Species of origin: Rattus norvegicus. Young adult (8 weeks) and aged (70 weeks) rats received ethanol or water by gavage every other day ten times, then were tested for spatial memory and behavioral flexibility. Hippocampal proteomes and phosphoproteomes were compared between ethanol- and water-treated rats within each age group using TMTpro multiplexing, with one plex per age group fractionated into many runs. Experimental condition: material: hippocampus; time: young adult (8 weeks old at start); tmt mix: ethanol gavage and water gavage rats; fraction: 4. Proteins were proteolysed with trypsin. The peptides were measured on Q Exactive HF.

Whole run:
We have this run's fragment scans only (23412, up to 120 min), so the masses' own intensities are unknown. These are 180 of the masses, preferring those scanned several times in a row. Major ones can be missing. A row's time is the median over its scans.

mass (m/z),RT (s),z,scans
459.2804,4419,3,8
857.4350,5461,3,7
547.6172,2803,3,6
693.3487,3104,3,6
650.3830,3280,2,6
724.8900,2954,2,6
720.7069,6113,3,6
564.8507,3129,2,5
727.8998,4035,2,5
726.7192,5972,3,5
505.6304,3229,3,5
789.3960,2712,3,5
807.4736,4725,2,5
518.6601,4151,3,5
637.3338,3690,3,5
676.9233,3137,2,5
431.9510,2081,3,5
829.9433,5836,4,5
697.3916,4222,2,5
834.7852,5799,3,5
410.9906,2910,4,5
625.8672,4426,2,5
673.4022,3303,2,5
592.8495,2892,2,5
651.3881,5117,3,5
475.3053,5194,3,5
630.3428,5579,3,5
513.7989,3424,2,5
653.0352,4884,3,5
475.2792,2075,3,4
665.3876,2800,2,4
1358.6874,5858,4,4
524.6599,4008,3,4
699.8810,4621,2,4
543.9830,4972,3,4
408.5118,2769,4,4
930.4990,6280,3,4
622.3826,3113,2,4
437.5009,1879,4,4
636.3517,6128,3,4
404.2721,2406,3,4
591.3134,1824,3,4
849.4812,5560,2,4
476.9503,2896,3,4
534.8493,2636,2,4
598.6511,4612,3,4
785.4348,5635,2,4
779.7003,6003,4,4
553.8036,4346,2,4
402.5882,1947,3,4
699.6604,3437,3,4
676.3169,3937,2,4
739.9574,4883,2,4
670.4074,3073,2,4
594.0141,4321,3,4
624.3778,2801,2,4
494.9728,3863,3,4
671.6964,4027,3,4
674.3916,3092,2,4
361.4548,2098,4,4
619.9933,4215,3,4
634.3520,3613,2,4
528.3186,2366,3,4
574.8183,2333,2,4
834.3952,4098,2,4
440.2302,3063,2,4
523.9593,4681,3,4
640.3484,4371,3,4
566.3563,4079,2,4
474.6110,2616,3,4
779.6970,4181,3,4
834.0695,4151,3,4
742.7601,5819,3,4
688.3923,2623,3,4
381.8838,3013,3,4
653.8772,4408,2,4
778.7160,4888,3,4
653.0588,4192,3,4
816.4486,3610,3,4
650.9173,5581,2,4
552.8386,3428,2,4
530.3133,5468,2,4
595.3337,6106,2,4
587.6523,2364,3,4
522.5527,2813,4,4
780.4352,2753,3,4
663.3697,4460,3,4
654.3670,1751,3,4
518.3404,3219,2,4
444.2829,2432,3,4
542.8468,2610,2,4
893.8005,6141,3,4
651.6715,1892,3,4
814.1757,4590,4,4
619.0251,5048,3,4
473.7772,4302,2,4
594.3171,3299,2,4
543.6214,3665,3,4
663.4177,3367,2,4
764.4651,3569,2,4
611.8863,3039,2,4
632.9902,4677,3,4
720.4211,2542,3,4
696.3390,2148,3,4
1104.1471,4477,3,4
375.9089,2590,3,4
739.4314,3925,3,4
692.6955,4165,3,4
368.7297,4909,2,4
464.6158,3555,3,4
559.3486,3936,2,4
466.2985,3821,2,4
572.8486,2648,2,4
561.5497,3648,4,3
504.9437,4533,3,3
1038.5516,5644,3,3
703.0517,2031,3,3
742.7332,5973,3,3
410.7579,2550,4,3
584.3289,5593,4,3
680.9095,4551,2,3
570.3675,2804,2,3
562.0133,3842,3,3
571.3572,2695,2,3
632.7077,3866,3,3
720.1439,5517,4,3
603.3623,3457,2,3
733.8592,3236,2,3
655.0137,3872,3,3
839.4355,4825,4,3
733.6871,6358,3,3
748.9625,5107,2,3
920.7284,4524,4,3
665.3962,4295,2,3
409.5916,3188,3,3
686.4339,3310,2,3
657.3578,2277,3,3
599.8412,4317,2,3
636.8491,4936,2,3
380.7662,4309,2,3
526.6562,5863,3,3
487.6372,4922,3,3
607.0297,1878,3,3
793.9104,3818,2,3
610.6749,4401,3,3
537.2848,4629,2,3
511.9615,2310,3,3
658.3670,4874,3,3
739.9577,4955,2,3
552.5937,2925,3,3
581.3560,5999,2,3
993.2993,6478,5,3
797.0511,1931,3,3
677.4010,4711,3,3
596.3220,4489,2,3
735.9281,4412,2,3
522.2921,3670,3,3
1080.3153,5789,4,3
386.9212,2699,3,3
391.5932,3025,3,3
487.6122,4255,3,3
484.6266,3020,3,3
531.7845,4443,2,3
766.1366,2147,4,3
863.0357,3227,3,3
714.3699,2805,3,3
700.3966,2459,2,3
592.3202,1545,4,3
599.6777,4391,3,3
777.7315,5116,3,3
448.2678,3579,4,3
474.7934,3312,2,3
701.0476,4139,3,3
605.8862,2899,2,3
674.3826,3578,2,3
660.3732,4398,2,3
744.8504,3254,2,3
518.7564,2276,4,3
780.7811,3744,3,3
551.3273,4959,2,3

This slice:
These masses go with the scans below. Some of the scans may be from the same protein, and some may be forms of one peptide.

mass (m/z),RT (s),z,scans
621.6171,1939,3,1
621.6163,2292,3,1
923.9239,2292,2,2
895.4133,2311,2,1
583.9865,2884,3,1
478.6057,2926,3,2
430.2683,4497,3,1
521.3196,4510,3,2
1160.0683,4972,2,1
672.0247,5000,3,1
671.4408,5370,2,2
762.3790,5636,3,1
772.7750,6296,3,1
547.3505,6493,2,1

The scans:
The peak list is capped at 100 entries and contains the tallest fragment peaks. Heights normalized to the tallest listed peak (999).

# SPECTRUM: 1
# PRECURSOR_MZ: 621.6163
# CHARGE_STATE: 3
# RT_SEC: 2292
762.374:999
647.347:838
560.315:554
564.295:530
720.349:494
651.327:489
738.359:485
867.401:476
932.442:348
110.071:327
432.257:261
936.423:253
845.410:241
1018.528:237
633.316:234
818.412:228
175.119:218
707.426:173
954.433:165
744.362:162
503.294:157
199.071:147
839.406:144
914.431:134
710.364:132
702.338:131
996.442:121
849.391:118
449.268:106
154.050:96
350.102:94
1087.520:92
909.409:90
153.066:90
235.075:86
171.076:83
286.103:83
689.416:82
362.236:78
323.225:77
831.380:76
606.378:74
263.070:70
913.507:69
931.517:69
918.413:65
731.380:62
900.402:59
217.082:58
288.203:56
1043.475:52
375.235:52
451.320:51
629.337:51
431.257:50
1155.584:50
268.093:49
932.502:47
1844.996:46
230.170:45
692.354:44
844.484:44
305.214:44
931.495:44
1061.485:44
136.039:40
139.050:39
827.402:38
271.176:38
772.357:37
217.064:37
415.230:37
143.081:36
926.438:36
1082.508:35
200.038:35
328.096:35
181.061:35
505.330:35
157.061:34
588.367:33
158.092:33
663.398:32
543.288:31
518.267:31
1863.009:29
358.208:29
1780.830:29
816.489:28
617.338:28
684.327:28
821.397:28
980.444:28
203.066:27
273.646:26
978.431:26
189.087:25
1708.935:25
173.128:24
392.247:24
Putative peptide: (+304.21)-GSDSSESM(+15.99)DSGAGSIR, probability 0.99
Protein: ATPase inhibitor, mitochondrial (Atp5if1, Q03344)
Identified fragments: 158.092 y1-NH3 | 175.119 y1 | 189.087 SE-CO internal | 199.071 SE-H2O internal | 203.066 SD internal | 217.064 SM(+15.99)-H2O internal | 217.082 SE internal | 235.075 SM(+15.99) internal | 263.070 M(+15.99)D internal | 271.176 y2-NH3 | 288.203 y2 | 305.214 intact tag | 350.102 SM(+15.99)D internal | 358.208 y3-NH3 | 362.236 b1 | 375.235 y3 | 415.230 y4-NH3 | 431.257 b2-H2O | 432.257 y4 | 449.268 b2 | 503.294 y5 | 543.288 y6-NH3 | 560.315 y6 | 564.295 b3 | 629.337 y7-H2O | 633.316 b4-H2O | 647.347 y7 | 651.327 b4 | 710.364 a5 | 720.349 b5-H2O | 738.359 b5 | 744.362 y8-H2O | 762.374 y8 | 839.406 a6 | 845.410 y9-CH4SO | 849.391 b6-H2O | 867.401 b6 | 909.409 y9 | 926.438 a7 | 932.442 y10-CH4SO | 936.423 b7-H2O | 954.433 b7 | 978.431 y10-H2O | 996.442 y10 | 1061.485 y11-CH4SO

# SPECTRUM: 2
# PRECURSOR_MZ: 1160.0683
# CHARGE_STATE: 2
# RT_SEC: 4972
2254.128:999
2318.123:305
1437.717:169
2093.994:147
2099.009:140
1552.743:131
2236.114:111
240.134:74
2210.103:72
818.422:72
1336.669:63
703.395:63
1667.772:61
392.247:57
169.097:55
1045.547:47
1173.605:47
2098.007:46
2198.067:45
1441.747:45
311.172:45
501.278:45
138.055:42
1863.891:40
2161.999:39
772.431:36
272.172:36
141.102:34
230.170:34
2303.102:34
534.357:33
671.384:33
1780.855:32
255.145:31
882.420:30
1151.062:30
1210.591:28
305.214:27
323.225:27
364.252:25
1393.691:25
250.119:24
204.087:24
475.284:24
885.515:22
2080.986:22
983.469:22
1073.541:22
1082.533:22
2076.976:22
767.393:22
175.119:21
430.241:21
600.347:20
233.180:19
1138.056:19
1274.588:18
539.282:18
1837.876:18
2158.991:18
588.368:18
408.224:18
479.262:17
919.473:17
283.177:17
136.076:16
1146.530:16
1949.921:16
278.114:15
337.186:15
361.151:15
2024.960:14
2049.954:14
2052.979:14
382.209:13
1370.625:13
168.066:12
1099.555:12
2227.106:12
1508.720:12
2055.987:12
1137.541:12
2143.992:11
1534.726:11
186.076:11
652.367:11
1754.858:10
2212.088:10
Putative peptide: (+304.21)-SM(+15.99)IDDTYQC(+57.02)LTAVAGTPR, probability 0.99
Protein: Neurochondrin (Ncdn, O35095)
Identified fragments: 136.076 immonium Y | 175.119 y1 | 255.145 y2-NH3 | 272.172 y2 | 305.214 intact tag | 364.252 a1 | 392.247 b1 | 430.241 y4 | 475.284 b2-CH4SO | 501.278 y5 | 539.282 b2 | 588.368 b3-CH4SO | 600.347 y6 | 652.367 b3 | 671.384 y7 | 703.395 b4-CH4SO | 767.393 b4 | 772.431 y8 | 818.422 b5-CH4SO | 882.420 b5 | 885.515 y9 | 919.473 b6-CH4SO | 983.469 b6 | 1045.547 y10 | 1082.533 b7-CH4SO | 1146.530 b7 | 1151.062 parent-H2O²⁺ | 1173.605 y11 | 1210.591 b8-CH4SO | 1274.588 b8 | 1336.669 y12 | 1370.625 b9-CH4SO | 1437.717 y13 | 1534.726 y14-H2O | 1552.743 y14 | 1667.772 y15 | 1754.858 b13-CH4SO | 1780.855 y16 | 1863.891 y17-CH4SO

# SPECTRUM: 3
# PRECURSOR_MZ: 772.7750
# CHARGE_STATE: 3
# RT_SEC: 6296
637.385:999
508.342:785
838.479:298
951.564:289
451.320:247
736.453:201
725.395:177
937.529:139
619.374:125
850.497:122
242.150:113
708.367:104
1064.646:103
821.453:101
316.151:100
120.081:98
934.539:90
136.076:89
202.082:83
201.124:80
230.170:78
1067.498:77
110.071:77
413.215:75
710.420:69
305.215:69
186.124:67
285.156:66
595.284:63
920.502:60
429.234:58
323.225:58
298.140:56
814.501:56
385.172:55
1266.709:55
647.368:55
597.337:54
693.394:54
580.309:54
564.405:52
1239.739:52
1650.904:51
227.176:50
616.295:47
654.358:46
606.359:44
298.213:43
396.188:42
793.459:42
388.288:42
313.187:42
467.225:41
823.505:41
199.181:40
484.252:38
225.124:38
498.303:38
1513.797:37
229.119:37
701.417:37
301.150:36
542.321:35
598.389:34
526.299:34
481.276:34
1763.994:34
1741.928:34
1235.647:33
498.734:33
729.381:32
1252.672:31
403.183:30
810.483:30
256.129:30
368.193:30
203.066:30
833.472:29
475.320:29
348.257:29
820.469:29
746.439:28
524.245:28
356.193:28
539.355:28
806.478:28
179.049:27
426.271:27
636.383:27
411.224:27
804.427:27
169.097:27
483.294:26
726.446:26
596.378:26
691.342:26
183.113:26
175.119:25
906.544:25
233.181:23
Putative peptide: LQNGLQALLISDLSNVEGK(+304.21), probability 0.99
Protein: Nardilysin (Nrdc, P47245)
Identified fragments: 183.113 IS-H2O internal | 199.181 LL-CO internal | 201.124 IS internal | 202.082 SN internal | 203.066 SD internal | 225.124 b2-NH3 | 227.176 LL internal | 229.119 DL internal | 242.150 b2 | 285.156 NGL internal | 298.140 ISD-H2O internal | 298.213 ALL internal | 301.150 SNV internal | 305.215 intact tag | 313.187 LQA internal | 316.151 ISD internal | 356.193 b3 | 396.188 b4-NH3 | 403.183 SDLS internal | 413.215 b4 | 426.271 LQAL internal | 429.234 LISD internal | 451.320 y1 | 498.303 a5 | 508.342 y2 | 526.299 b5 | 619.374 y3-H2O | 637.385 y3 | 654.358 b6 | 708.367 b7-NH3 | 725.395 b7 | 736.453 y4 | 810.483 a8 | 820.469 b8-H2O | 821.453 b8-NH3 | 833.472 y5-NH3 | 838.479 b8 | 850.497 y5 | 920.502 y6-NH3 | 934.539 b9-NH3 | 937.529 y6 | 951.564 b9 | 1064.646 b10 | 1235.647 y9-NH3 | 1252.672 y9 | 1266.709 b12

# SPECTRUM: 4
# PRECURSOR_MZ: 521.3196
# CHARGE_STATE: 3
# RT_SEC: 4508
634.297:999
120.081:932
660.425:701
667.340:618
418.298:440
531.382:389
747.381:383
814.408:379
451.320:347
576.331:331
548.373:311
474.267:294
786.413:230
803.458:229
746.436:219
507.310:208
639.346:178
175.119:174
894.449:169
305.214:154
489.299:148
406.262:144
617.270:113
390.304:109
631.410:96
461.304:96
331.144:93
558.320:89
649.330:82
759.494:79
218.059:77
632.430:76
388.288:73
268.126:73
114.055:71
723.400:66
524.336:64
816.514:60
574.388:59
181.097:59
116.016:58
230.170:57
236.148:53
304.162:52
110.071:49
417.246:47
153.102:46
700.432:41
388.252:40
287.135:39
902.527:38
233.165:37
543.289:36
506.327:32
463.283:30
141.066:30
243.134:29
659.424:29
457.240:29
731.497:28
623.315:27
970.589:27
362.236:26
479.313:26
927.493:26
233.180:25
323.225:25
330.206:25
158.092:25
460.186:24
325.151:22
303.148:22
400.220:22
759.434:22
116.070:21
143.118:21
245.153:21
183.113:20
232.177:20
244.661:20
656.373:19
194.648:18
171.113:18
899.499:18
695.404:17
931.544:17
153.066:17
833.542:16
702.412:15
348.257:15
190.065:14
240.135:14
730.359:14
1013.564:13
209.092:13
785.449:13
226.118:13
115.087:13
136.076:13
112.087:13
Putative peptide: (+304.21)-IIEVGDT(-18.01)PK(+304.21), probability 0.90
Protein: SEC61 translocon subunit alpha 2 (Sec61a2, A0A8I6AEC5)
Identified fragments: 305.214 intact tag | 390.304 a1 | 418.298 b1 | 451.320 y1 | 531.382 b2 | 548.373 y2 | 631.410 y3 | 632.430 a3 | 660.425 b3 | 731.497 a4 | 746.436 y4 | 759.494 b4 | 785.449 y5-H2O | 803.458 y5 | 816.514 b5 | 902.527 y6 | 931.544 b6 | 1013.564 y7-H2O

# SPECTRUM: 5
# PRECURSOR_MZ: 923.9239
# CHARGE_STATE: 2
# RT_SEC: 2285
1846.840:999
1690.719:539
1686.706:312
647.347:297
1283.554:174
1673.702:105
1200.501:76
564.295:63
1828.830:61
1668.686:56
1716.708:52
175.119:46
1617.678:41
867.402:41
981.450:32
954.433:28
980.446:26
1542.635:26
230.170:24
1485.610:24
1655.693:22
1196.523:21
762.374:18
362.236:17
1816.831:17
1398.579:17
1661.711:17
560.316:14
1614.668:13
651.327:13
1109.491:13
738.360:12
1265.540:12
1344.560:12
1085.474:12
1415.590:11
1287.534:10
Against scan 1, this peptide measures about 15.99 Da lighter. The peaks in common include scan 1's b4, b5, b6, b7, y1, y6, y7 and y8. Moved by the same mass: scan 1's y10 to 980.446.
Putative peptide: (+304.21)-GSDSSESMDSGAGSIR, probability 0.99
Protein: ATPase inhibitor, mitochondrial (Atp5if1, Q03344)
Identified fragments: 175.119 y1 | 362.236 b1 | 560.316 y6 | 564.295 b3 | 647.347 y7 | 651.327 b4 | 738.360 b5 | 762.374 y8 | 867.402 b6 | 954.433 b7 | 980.446 y10 | 981.450 y10 iso1 | 1085.474 b8 | 1109.491 y11 | 1196.523 y12 | 1200.501 b9 | 1265.540 y13-H2O | 1283.554 y13 | 1287.534 b10 | 1344.560 b11 | 1398.579 y14 | 1415.590 b12 | 1485.610 y15 | 1846.840 parent

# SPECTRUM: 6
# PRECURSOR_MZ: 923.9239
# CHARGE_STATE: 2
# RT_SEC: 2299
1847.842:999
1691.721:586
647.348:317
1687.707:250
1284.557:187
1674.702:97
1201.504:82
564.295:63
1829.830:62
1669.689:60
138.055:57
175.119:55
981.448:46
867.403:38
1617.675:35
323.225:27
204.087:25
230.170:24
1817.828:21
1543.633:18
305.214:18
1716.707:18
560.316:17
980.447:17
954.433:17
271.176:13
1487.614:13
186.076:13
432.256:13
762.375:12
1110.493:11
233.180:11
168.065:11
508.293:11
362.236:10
The same precursor as scan 5 and at about the same time. Recurring here: that scan's b3, b6, b7, y1, y6, y7, y8 and y10.
Putative peptide: (+304.21)-GSDSSESMDSGAGSIR, probability 0.99
Protein: ATPase inhibitor, mitochondrial (Atp5if1, Q03344)
Identified fragments: 175.119 y1 | 271.176 y2-NH3 | 305.214 intact tag | 362.236 b1 | 432.256 y4 | 560.316 y6 | 564.295 b3 | 647.348 y7 | 762.375 y8 | 867.403 b6 | 954.433 b7 | 980.447 y10

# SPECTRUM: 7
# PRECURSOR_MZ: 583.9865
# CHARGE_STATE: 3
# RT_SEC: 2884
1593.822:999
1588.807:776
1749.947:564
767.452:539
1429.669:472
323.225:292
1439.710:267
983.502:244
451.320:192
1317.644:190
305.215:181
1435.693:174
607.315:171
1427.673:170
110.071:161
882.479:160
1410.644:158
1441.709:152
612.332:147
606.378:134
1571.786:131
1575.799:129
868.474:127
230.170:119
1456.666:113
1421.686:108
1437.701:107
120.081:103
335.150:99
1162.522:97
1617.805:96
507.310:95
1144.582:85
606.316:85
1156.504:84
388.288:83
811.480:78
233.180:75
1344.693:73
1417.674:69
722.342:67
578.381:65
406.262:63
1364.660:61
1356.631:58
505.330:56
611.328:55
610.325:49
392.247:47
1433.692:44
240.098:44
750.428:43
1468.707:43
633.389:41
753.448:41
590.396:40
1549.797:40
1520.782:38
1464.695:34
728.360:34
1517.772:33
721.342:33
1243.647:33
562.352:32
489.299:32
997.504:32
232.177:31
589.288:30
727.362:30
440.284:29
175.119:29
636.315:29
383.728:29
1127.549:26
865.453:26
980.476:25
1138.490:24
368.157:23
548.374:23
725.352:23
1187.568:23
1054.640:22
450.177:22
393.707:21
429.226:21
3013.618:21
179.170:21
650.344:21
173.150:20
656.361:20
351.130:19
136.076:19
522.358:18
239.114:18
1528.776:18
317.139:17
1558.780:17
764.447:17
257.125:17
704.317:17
Putative peptide: (+304.21)-TTVFDDC(+57.02)RK(+304.21), probability 0.99
Protein: Syntaxin binding protein 3 (Stxbp3, Q99PV2)
Identified fragments: 120.081 immonium F | 305.215 intact tag | 406.262 b1 | 451.320 y1 | 489.299 b2-H2O | 507.310 b2 | 578.381 a3 | 590.396 y2-NH3 | 606.378 b3 | 750.428 y3-NH3 | 753.448 b4 | 767.452 y3 | 865.453 y4-NH3 | 868.474 b5 | 882.479 y4 | 980.476 y5-NH3 | 983.502 b6 | 997.504 y5 | 1127.549 y6-NH3 | 1144.582 y6 | 1243.647 y7 | 1344.693 y8 | 1749.947 parent

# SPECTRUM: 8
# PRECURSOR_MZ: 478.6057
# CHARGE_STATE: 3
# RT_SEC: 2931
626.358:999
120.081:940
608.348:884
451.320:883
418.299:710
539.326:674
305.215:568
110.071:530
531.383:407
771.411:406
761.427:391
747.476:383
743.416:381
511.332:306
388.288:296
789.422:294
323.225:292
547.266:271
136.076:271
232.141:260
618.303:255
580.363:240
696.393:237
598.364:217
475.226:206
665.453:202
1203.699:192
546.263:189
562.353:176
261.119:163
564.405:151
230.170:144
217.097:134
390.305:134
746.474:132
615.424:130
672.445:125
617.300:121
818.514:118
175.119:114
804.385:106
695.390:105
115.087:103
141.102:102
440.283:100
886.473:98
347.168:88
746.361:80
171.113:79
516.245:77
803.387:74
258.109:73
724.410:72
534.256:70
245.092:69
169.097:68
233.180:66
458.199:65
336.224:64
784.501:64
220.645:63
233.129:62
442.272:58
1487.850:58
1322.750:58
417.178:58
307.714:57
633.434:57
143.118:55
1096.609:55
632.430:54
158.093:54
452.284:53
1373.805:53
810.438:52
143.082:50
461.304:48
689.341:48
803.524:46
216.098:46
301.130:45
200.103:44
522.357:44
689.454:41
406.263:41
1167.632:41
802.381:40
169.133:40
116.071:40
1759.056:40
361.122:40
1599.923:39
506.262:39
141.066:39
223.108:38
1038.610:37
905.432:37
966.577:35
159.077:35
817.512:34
Putative peptide: (+304.21)-IITGGAAAQDGR, probability 0.99
Protein: Disks large homolog 1 (Dlg1, Q62696)
Identified fragments: 158.093 y1-NH3 | 175.119 y1 | 232.141 y2 | 305.215 intact tag | 347.168 y3 | 390.305 a1 | 418.299 b1 | 458.199 y4-NH3 | 475.226 y4 | 531.383 b2 | 546.263 y5 | 617.300 y6 | 632.430 b3 | 689.454 b4 | 746.474 b5 | 802.381 y9 | 817.512 b6

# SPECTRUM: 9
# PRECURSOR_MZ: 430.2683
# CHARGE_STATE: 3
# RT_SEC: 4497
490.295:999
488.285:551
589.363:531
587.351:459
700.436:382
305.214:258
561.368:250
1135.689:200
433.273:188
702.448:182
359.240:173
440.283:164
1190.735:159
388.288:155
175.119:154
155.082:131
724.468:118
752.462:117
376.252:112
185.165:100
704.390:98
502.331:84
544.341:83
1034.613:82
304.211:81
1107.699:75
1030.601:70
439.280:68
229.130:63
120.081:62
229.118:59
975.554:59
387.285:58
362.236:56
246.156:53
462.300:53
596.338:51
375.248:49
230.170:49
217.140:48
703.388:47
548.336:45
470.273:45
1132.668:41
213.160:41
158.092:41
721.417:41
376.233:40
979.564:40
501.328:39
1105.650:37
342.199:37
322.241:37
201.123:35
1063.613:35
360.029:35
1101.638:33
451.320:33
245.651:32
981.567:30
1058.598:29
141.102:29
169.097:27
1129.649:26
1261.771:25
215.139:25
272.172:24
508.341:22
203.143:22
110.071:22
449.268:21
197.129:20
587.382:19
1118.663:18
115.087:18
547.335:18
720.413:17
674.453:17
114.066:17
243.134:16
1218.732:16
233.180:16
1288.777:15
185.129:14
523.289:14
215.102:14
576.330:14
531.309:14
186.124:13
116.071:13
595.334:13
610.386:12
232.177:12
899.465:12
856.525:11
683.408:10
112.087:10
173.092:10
Putative peptide: (+304.21)-QGVLVELAR, probability 0.99
Protein: Neurochondrin (Ncdn, O35095)
Identified fragments: 112.087 immonium R-NH3 | 158.092 y1-NH3 | 175.119 y1 | 185.129 LA internal | 185.165 VL-CO internal | 201.123 VE-CO internal | 213.160 VL internal | 215.139 EL-CO internal | 229.118 VE internal | 229.130 y2-NH3 | 243.134 EL internal | 246.156 y2 | 305.214 intact tag | 359.240 y3 | 433.273 b1 | 462.300 a2 | 470.273 y4-H2O | 488.285 y4 | 490.295 b2 | 561.368 a3 | 587.351 y5 | 589.363 b3 | 674.453 a4 | 683.408 y6-NH3 | 700.436 y6 | 702.448 b4 | 856.525 y8

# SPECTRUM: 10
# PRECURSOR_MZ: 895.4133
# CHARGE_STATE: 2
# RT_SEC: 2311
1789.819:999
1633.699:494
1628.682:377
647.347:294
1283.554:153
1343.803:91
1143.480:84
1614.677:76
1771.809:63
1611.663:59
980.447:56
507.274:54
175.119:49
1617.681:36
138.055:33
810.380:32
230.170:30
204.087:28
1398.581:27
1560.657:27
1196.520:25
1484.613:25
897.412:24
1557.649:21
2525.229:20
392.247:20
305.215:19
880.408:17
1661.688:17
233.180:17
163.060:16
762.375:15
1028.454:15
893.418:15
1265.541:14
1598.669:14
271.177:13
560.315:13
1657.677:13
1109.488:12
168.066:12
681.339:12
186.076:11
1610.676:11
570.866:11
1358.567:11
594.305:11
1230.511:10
Compared with scan 5, the neutral mass is about 57.02 Da lighter. Recurring here: that scan's y6, y7, y8, y10, y11, y12, y13 and y14. Moved by the same mass: that scan's b3 to 507.274 (b2 here), b4 to 594.305 (b3 here), b5 to 681.339 (b4 here), b6 to 810.380 (b5 here), b7 to 897.412 (b6 here).
Putative peptide: (+304.21)-SDSSESMDSGAGSIR, probability 0.99
Protein: ATPase inhibitor, mitochondrial (Atp5if1, Q03344)
Identified fragments: 175.119 y1 | 271.177 y2-NH3 | 305.215 intact tag | 392.247 b1 | 507.274 b2 | 560.315 y6 | 594.305 b3 | 647.347 y7 | 681.339 b4 | 762.375 y8 | 810.380 b5 | 893.418 y9 | 897.412 b6 | 980.447 y10 | 1028.454 b7 | 1109.488 y11 | 1143.480 b8 | 1196.520 y12 | 1230.511 b9 | 1265.541 y13-H2O | 1283.554 y13 | 1358.567 b11 | 1398.581 y14 | 1484.613 b13-H2O | 1789.819 parent

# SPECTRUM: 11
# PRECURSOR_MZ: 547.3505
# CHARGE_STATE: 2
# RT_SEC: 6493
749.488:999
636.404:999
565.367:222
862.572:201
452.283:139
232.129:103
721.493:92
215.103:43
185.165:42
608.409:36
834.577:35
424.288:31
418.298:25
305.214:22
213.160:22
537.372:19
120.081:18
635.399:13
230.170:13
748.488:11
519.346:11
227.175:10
Putative peptide: (+304.21)-FLALLVN, probability 0.98
Protein: Neurochondrin (Ncdn, O35095)
Identified fragments: 120.081 immonium F | 185.165 LV-CO internal | 213.160 LV internal | 215.103 y2-NH3 | 227.175 LL internal | 232.129 y2 | 305.214 intact tag | 424.288 a1 | 452.283 b1 | 537.372 a2 | 565.367 b2 | 608.409 a3 | 636.404 b3 | 721.493 a4 | 749.488 b4 | 834.577 a5 | 862.572 b5

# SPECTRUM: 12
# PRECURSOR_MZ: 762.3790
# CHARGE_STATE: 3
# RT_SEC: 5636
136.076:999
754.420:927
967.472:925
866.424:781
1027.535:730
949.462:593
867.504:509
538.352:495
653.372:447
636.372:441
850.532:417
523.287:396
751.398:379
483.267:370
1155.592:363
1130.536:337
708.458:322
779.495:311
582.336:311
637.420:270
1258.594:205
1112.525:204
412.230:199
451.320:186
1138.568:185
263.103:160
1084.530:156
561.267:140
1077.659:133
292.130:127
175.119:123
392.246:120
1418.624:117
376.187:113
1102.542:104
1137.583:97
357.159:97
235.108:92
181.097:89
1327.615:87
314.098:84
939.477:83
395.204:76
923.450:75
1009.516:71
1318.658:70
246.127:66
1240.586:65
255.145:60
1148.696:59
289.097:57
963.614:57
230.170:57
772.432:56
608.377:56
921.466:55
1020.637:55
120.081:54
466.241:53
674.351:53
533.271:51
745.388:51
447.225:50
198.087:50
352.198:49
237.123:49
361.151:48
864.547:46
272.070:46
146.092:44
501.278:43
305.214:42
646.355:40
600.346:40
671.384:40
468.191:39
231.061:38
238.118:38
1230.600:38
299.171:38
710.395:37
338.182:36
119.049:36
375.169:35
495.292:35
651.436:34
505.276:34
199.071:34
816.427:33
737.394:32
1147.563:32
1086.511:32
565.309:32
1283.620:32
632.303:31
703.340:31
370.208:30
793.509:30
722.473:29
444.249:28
Putative peptide: no reliable match

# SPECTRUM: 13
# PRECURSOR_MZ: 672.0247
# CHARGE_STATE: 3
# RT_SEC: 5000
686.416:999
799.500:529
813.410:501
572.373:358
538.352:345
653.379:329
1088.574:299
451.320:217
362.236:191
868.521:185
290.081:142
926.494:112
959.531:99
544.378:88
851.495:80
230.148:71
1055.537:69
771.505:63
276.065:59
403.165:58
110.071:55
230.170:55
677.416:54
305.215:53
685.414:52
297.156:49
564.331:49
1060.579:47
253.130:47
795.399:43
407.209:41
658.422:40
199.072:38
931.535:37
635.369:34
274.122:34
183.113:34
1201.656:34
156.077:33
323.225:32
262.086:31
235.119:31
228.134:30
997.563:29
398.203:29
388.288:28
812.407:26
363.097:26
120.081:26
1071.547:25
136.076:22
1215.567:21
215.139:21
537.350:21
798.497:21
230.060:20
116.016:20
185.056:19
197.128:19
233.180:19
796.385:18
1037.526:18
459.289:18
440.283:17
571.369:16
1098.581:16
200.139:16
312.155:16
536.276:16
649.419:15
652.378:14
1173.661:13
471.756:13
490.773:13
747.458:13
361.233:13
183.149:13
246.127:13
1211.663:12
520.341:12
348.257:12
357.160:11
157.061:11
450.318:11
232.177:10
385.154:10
Putative peptide: (+304.21)-GPLNLC(+57.02)EIC(+57.02)DSK(+304.21), probability 0.99
Protein: Pleckstrin homology domain-containing family G member 5 (Plekhg5, Q6RFZ7)
Identified fragments: 200.139 LN-CO internal | 228.134 LN internal | 246.127 LC(+57.02)-CO internal | 262.086 C(+57.02)E-CO internal | 274.122 LC(+57.02) internal | 276.065 C(+57.02)D internal | 290.081 C(+57.02)E internal | 305.215 intact tag | 362.236 b1 | 363.097 C(+57.02)DS internal | 385.154 LC(+57.02)E-H2O internal | 398.203 y4-H2O²⁺ | 403.165 LC(+57.02)E internal | 407.209 y4²⁺ | 451.320 y1 | 459.289 b2 | 520.341 y2-H2O | 538.352 y2 | 544.378 a3 | 572.373 b3 | 635.369 y3-H2O | 653.379 y3 | 658.422 a4 | 686.416 b4 | 771.505 a5 | 795.399 y4-H2O | 796.385 y4-NH3 | 799.500 b5 | 813.410 y4 | 926.494 y5 | 931.535 a6 | 959.531 b6 | 1037.526 y6-H2O | 1055.537 y6 | 1060.579 a7 | 1071.547 b7-NH3 | 1088.574 b7 | 1173.661 a8 | 1201.656 b8 | 1215.567 y7

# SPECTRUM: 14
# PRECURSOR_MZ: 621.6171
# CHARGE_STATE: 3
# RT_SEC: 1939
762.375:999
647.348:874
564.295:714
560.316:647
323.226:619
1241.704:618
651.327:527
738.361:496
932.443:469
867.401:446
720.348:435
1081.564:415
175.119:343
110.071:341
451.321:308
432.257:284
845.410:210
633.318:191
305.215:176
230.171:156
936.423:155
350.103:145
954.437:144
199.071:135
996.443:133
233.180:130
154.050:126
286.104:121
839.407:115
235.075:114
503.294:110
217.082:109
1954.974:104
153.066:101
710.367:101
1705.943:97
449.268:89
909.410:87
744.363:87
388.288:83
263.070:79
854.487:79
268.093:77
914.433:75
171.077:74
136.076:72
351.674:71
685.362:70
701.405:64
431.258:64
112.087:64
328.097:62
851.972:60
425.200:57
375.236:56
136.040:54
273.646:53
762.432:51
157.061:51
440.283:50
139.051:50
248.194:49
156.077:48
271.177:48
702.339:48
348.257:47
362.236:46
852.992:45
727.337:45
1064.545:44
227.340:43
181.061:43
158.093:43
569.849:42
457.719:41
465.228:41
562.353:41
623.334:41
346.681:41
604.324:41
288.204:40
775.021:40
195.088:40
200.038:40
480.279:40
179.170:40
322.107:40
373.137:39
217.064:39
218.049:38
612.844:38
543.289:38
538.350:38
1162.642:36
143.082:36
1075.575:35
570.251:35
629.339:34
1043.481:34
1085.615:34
Same precursor as scan 1, but 6 min earlier. Shared peaks include scan 1's y3, y4, y5, y6, y7, y8, y9 and y10.
Putative peptide: (+304.21)-GSDSSESM(+15.99)DSGAGSIR, probability 0.99
Protein: ATPase inhibitor, mitochondrial (Atp5if1, Q03344)
Identified fragments: 112.087 immonium R-NH3 | 158.093 y1-NH3 | 175.119 y1 | 199.071 SE-H2O internal | 217.064 SM(+15.99)-H2O internal | 217.082 SE internal | 235.075 SM(+15.99) internal | 263.070 M(+15.99)D internal | 271.177 y2-NH3 | 288.204 y2 | 305.215 intact tag | 350.103 SM(+15.99)D internal | 362.236 b1 | 375.236 y3 | 431.258 b2-H2O | 432.257 y4 | 449.268 b2 | 503.294 y5 | 543.289 y6-NH3 | 560.316 y6 | 564.295 b3 | 623.334 a4 | 629.339 y7-H2O | 633.318 b4-H2O | 647.348 y7 | 651.327 b4 | 710.367 a5 | 720.348 b5-H2O | 738.361 b5 | 744.363 y8-H2O | 762.375 y8 | 839.407 a6 | 845.410 y9-CH4SO | 867.401 b6 | 909.410 y9 | 932.443 y10-CH4SO | 936.423 b7-H2O | 954.437 b7 | 996.443 y10

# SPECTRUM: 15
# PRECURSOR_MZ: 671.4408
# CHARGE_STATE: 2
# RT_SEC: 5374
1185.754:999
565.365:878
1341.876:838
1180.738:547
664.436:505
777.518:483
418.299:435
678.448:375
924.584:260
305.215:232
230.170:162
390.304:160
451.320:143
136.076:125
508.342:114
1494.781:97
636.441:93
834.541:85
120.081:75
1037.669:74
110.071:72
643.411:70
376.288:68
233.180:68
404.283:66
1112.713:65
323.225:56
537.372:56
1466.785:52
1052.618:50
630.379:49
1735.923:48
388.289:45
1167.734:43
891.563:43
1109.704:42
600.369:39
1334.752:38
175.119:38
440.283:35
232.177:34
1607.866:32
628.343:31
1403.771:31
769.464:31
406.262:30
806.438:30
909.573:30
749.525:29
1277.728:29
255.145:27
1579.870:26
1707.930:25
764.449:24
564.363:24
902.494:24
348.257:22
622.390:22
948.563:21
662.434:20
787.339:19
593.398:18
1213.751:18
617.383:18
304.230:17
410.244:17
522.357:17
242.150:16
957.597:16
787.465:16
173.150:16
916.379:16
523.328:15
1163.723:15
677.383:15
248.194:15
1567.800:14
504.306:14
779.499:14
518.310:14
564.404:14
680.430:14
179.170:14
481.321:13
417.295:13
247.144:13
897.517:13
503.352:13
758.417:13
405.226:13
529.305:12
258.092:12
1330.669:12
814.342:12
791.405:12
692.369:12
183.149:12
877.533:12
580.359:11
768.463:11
Putative peptide: (+304.21)-LFVIGGK(+304.21), probability 0.90 or (+304.21)-LFVGGIK(+304.21), probability 0.05
Protein: Kelch repeat and BTB (POZ) domain containing 3 (Predicted), isoform CRA_a (Kbtbd3, A6KQJ4)
Identified fragments (first sequence): 120.081 immonium F | 247.144 FV internal | 305.215 intact tag | 390.304 a1 | 418.299 b1 | 451.320 y1 | 508.342 y2 | 537.372 a2 | 565.365 b2 | 636.441 a3 | 662.434 parent-H2O²⁺ | 664.436 b3 | 678.448 y4 | 749.525 a4 | 777.518 b4 | 834.541 b5 | 891.563 b6 | 924.584 y6 | 1341.876 parent

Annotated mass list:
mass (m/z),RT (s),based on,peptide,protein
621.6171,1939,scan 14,(+304.21)-GSDSSESM(+15.99)DSGAGSIR,Atp5if1
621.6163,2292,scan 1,(+304.21)-GSDSSESM(+15.99)DSGAGSIR,Atp5if1
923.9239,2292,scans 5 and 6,(+304.21)-GSDSSESMDSGAGSIR,Atp5if1
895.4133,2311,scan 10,(+304.21)-SDSSESMDSGAGSIR,Atp5if1
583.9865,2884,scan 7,(+304.21)-TTVFDDC(+57.02)RK(+304.21),Stxbp3
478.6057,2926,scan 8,(+304.21)-IITGGAAAQDGR,Dlg1
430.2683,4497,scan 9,(+304.21)-QGVLVELAR,Ncdn
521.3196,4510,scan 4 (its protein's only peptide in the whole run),(+304.21)-IIEVGDT(-18.01)PK(+304.21),Sec61a2 (rests on one peptide)
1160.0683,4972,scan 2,(+304.21)-SM(+15.99)IDDTYQC(+57.02)LTAVAGTPR,Ncdn
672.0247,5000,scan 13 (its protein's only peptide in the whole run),(+304.21)-GPLNLC(+57.02)EIC(+57.02)DSK(+304.21),Plekhg5 (rests on one peptide)
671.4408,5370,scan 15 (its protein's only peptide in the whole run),(+304.21)-LFVIGGK(+304.21),Kbtbd3 (rests on one peptide)
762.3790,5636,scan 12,unknown,-
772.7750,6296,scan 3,LQNGLQALLISDLSNVEGK(+304.21),Nrdc
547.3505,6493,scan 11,(+304.21)-FLALLVN,Ncdn

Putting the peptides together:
- Scans 1, 5, 6, 10 and 14: 2 peptides of ATPase inhibitor, mitochondrial (Atp5if1, Q03344). These scans cover residues 26-41 of its 107 residues.
- Scans 2, 9 and 11: 3 peptides of Neurochondrin (Ncdn, O35095). These scans cover residues 150-167, 306-312 and 688-696 of its 729 residues.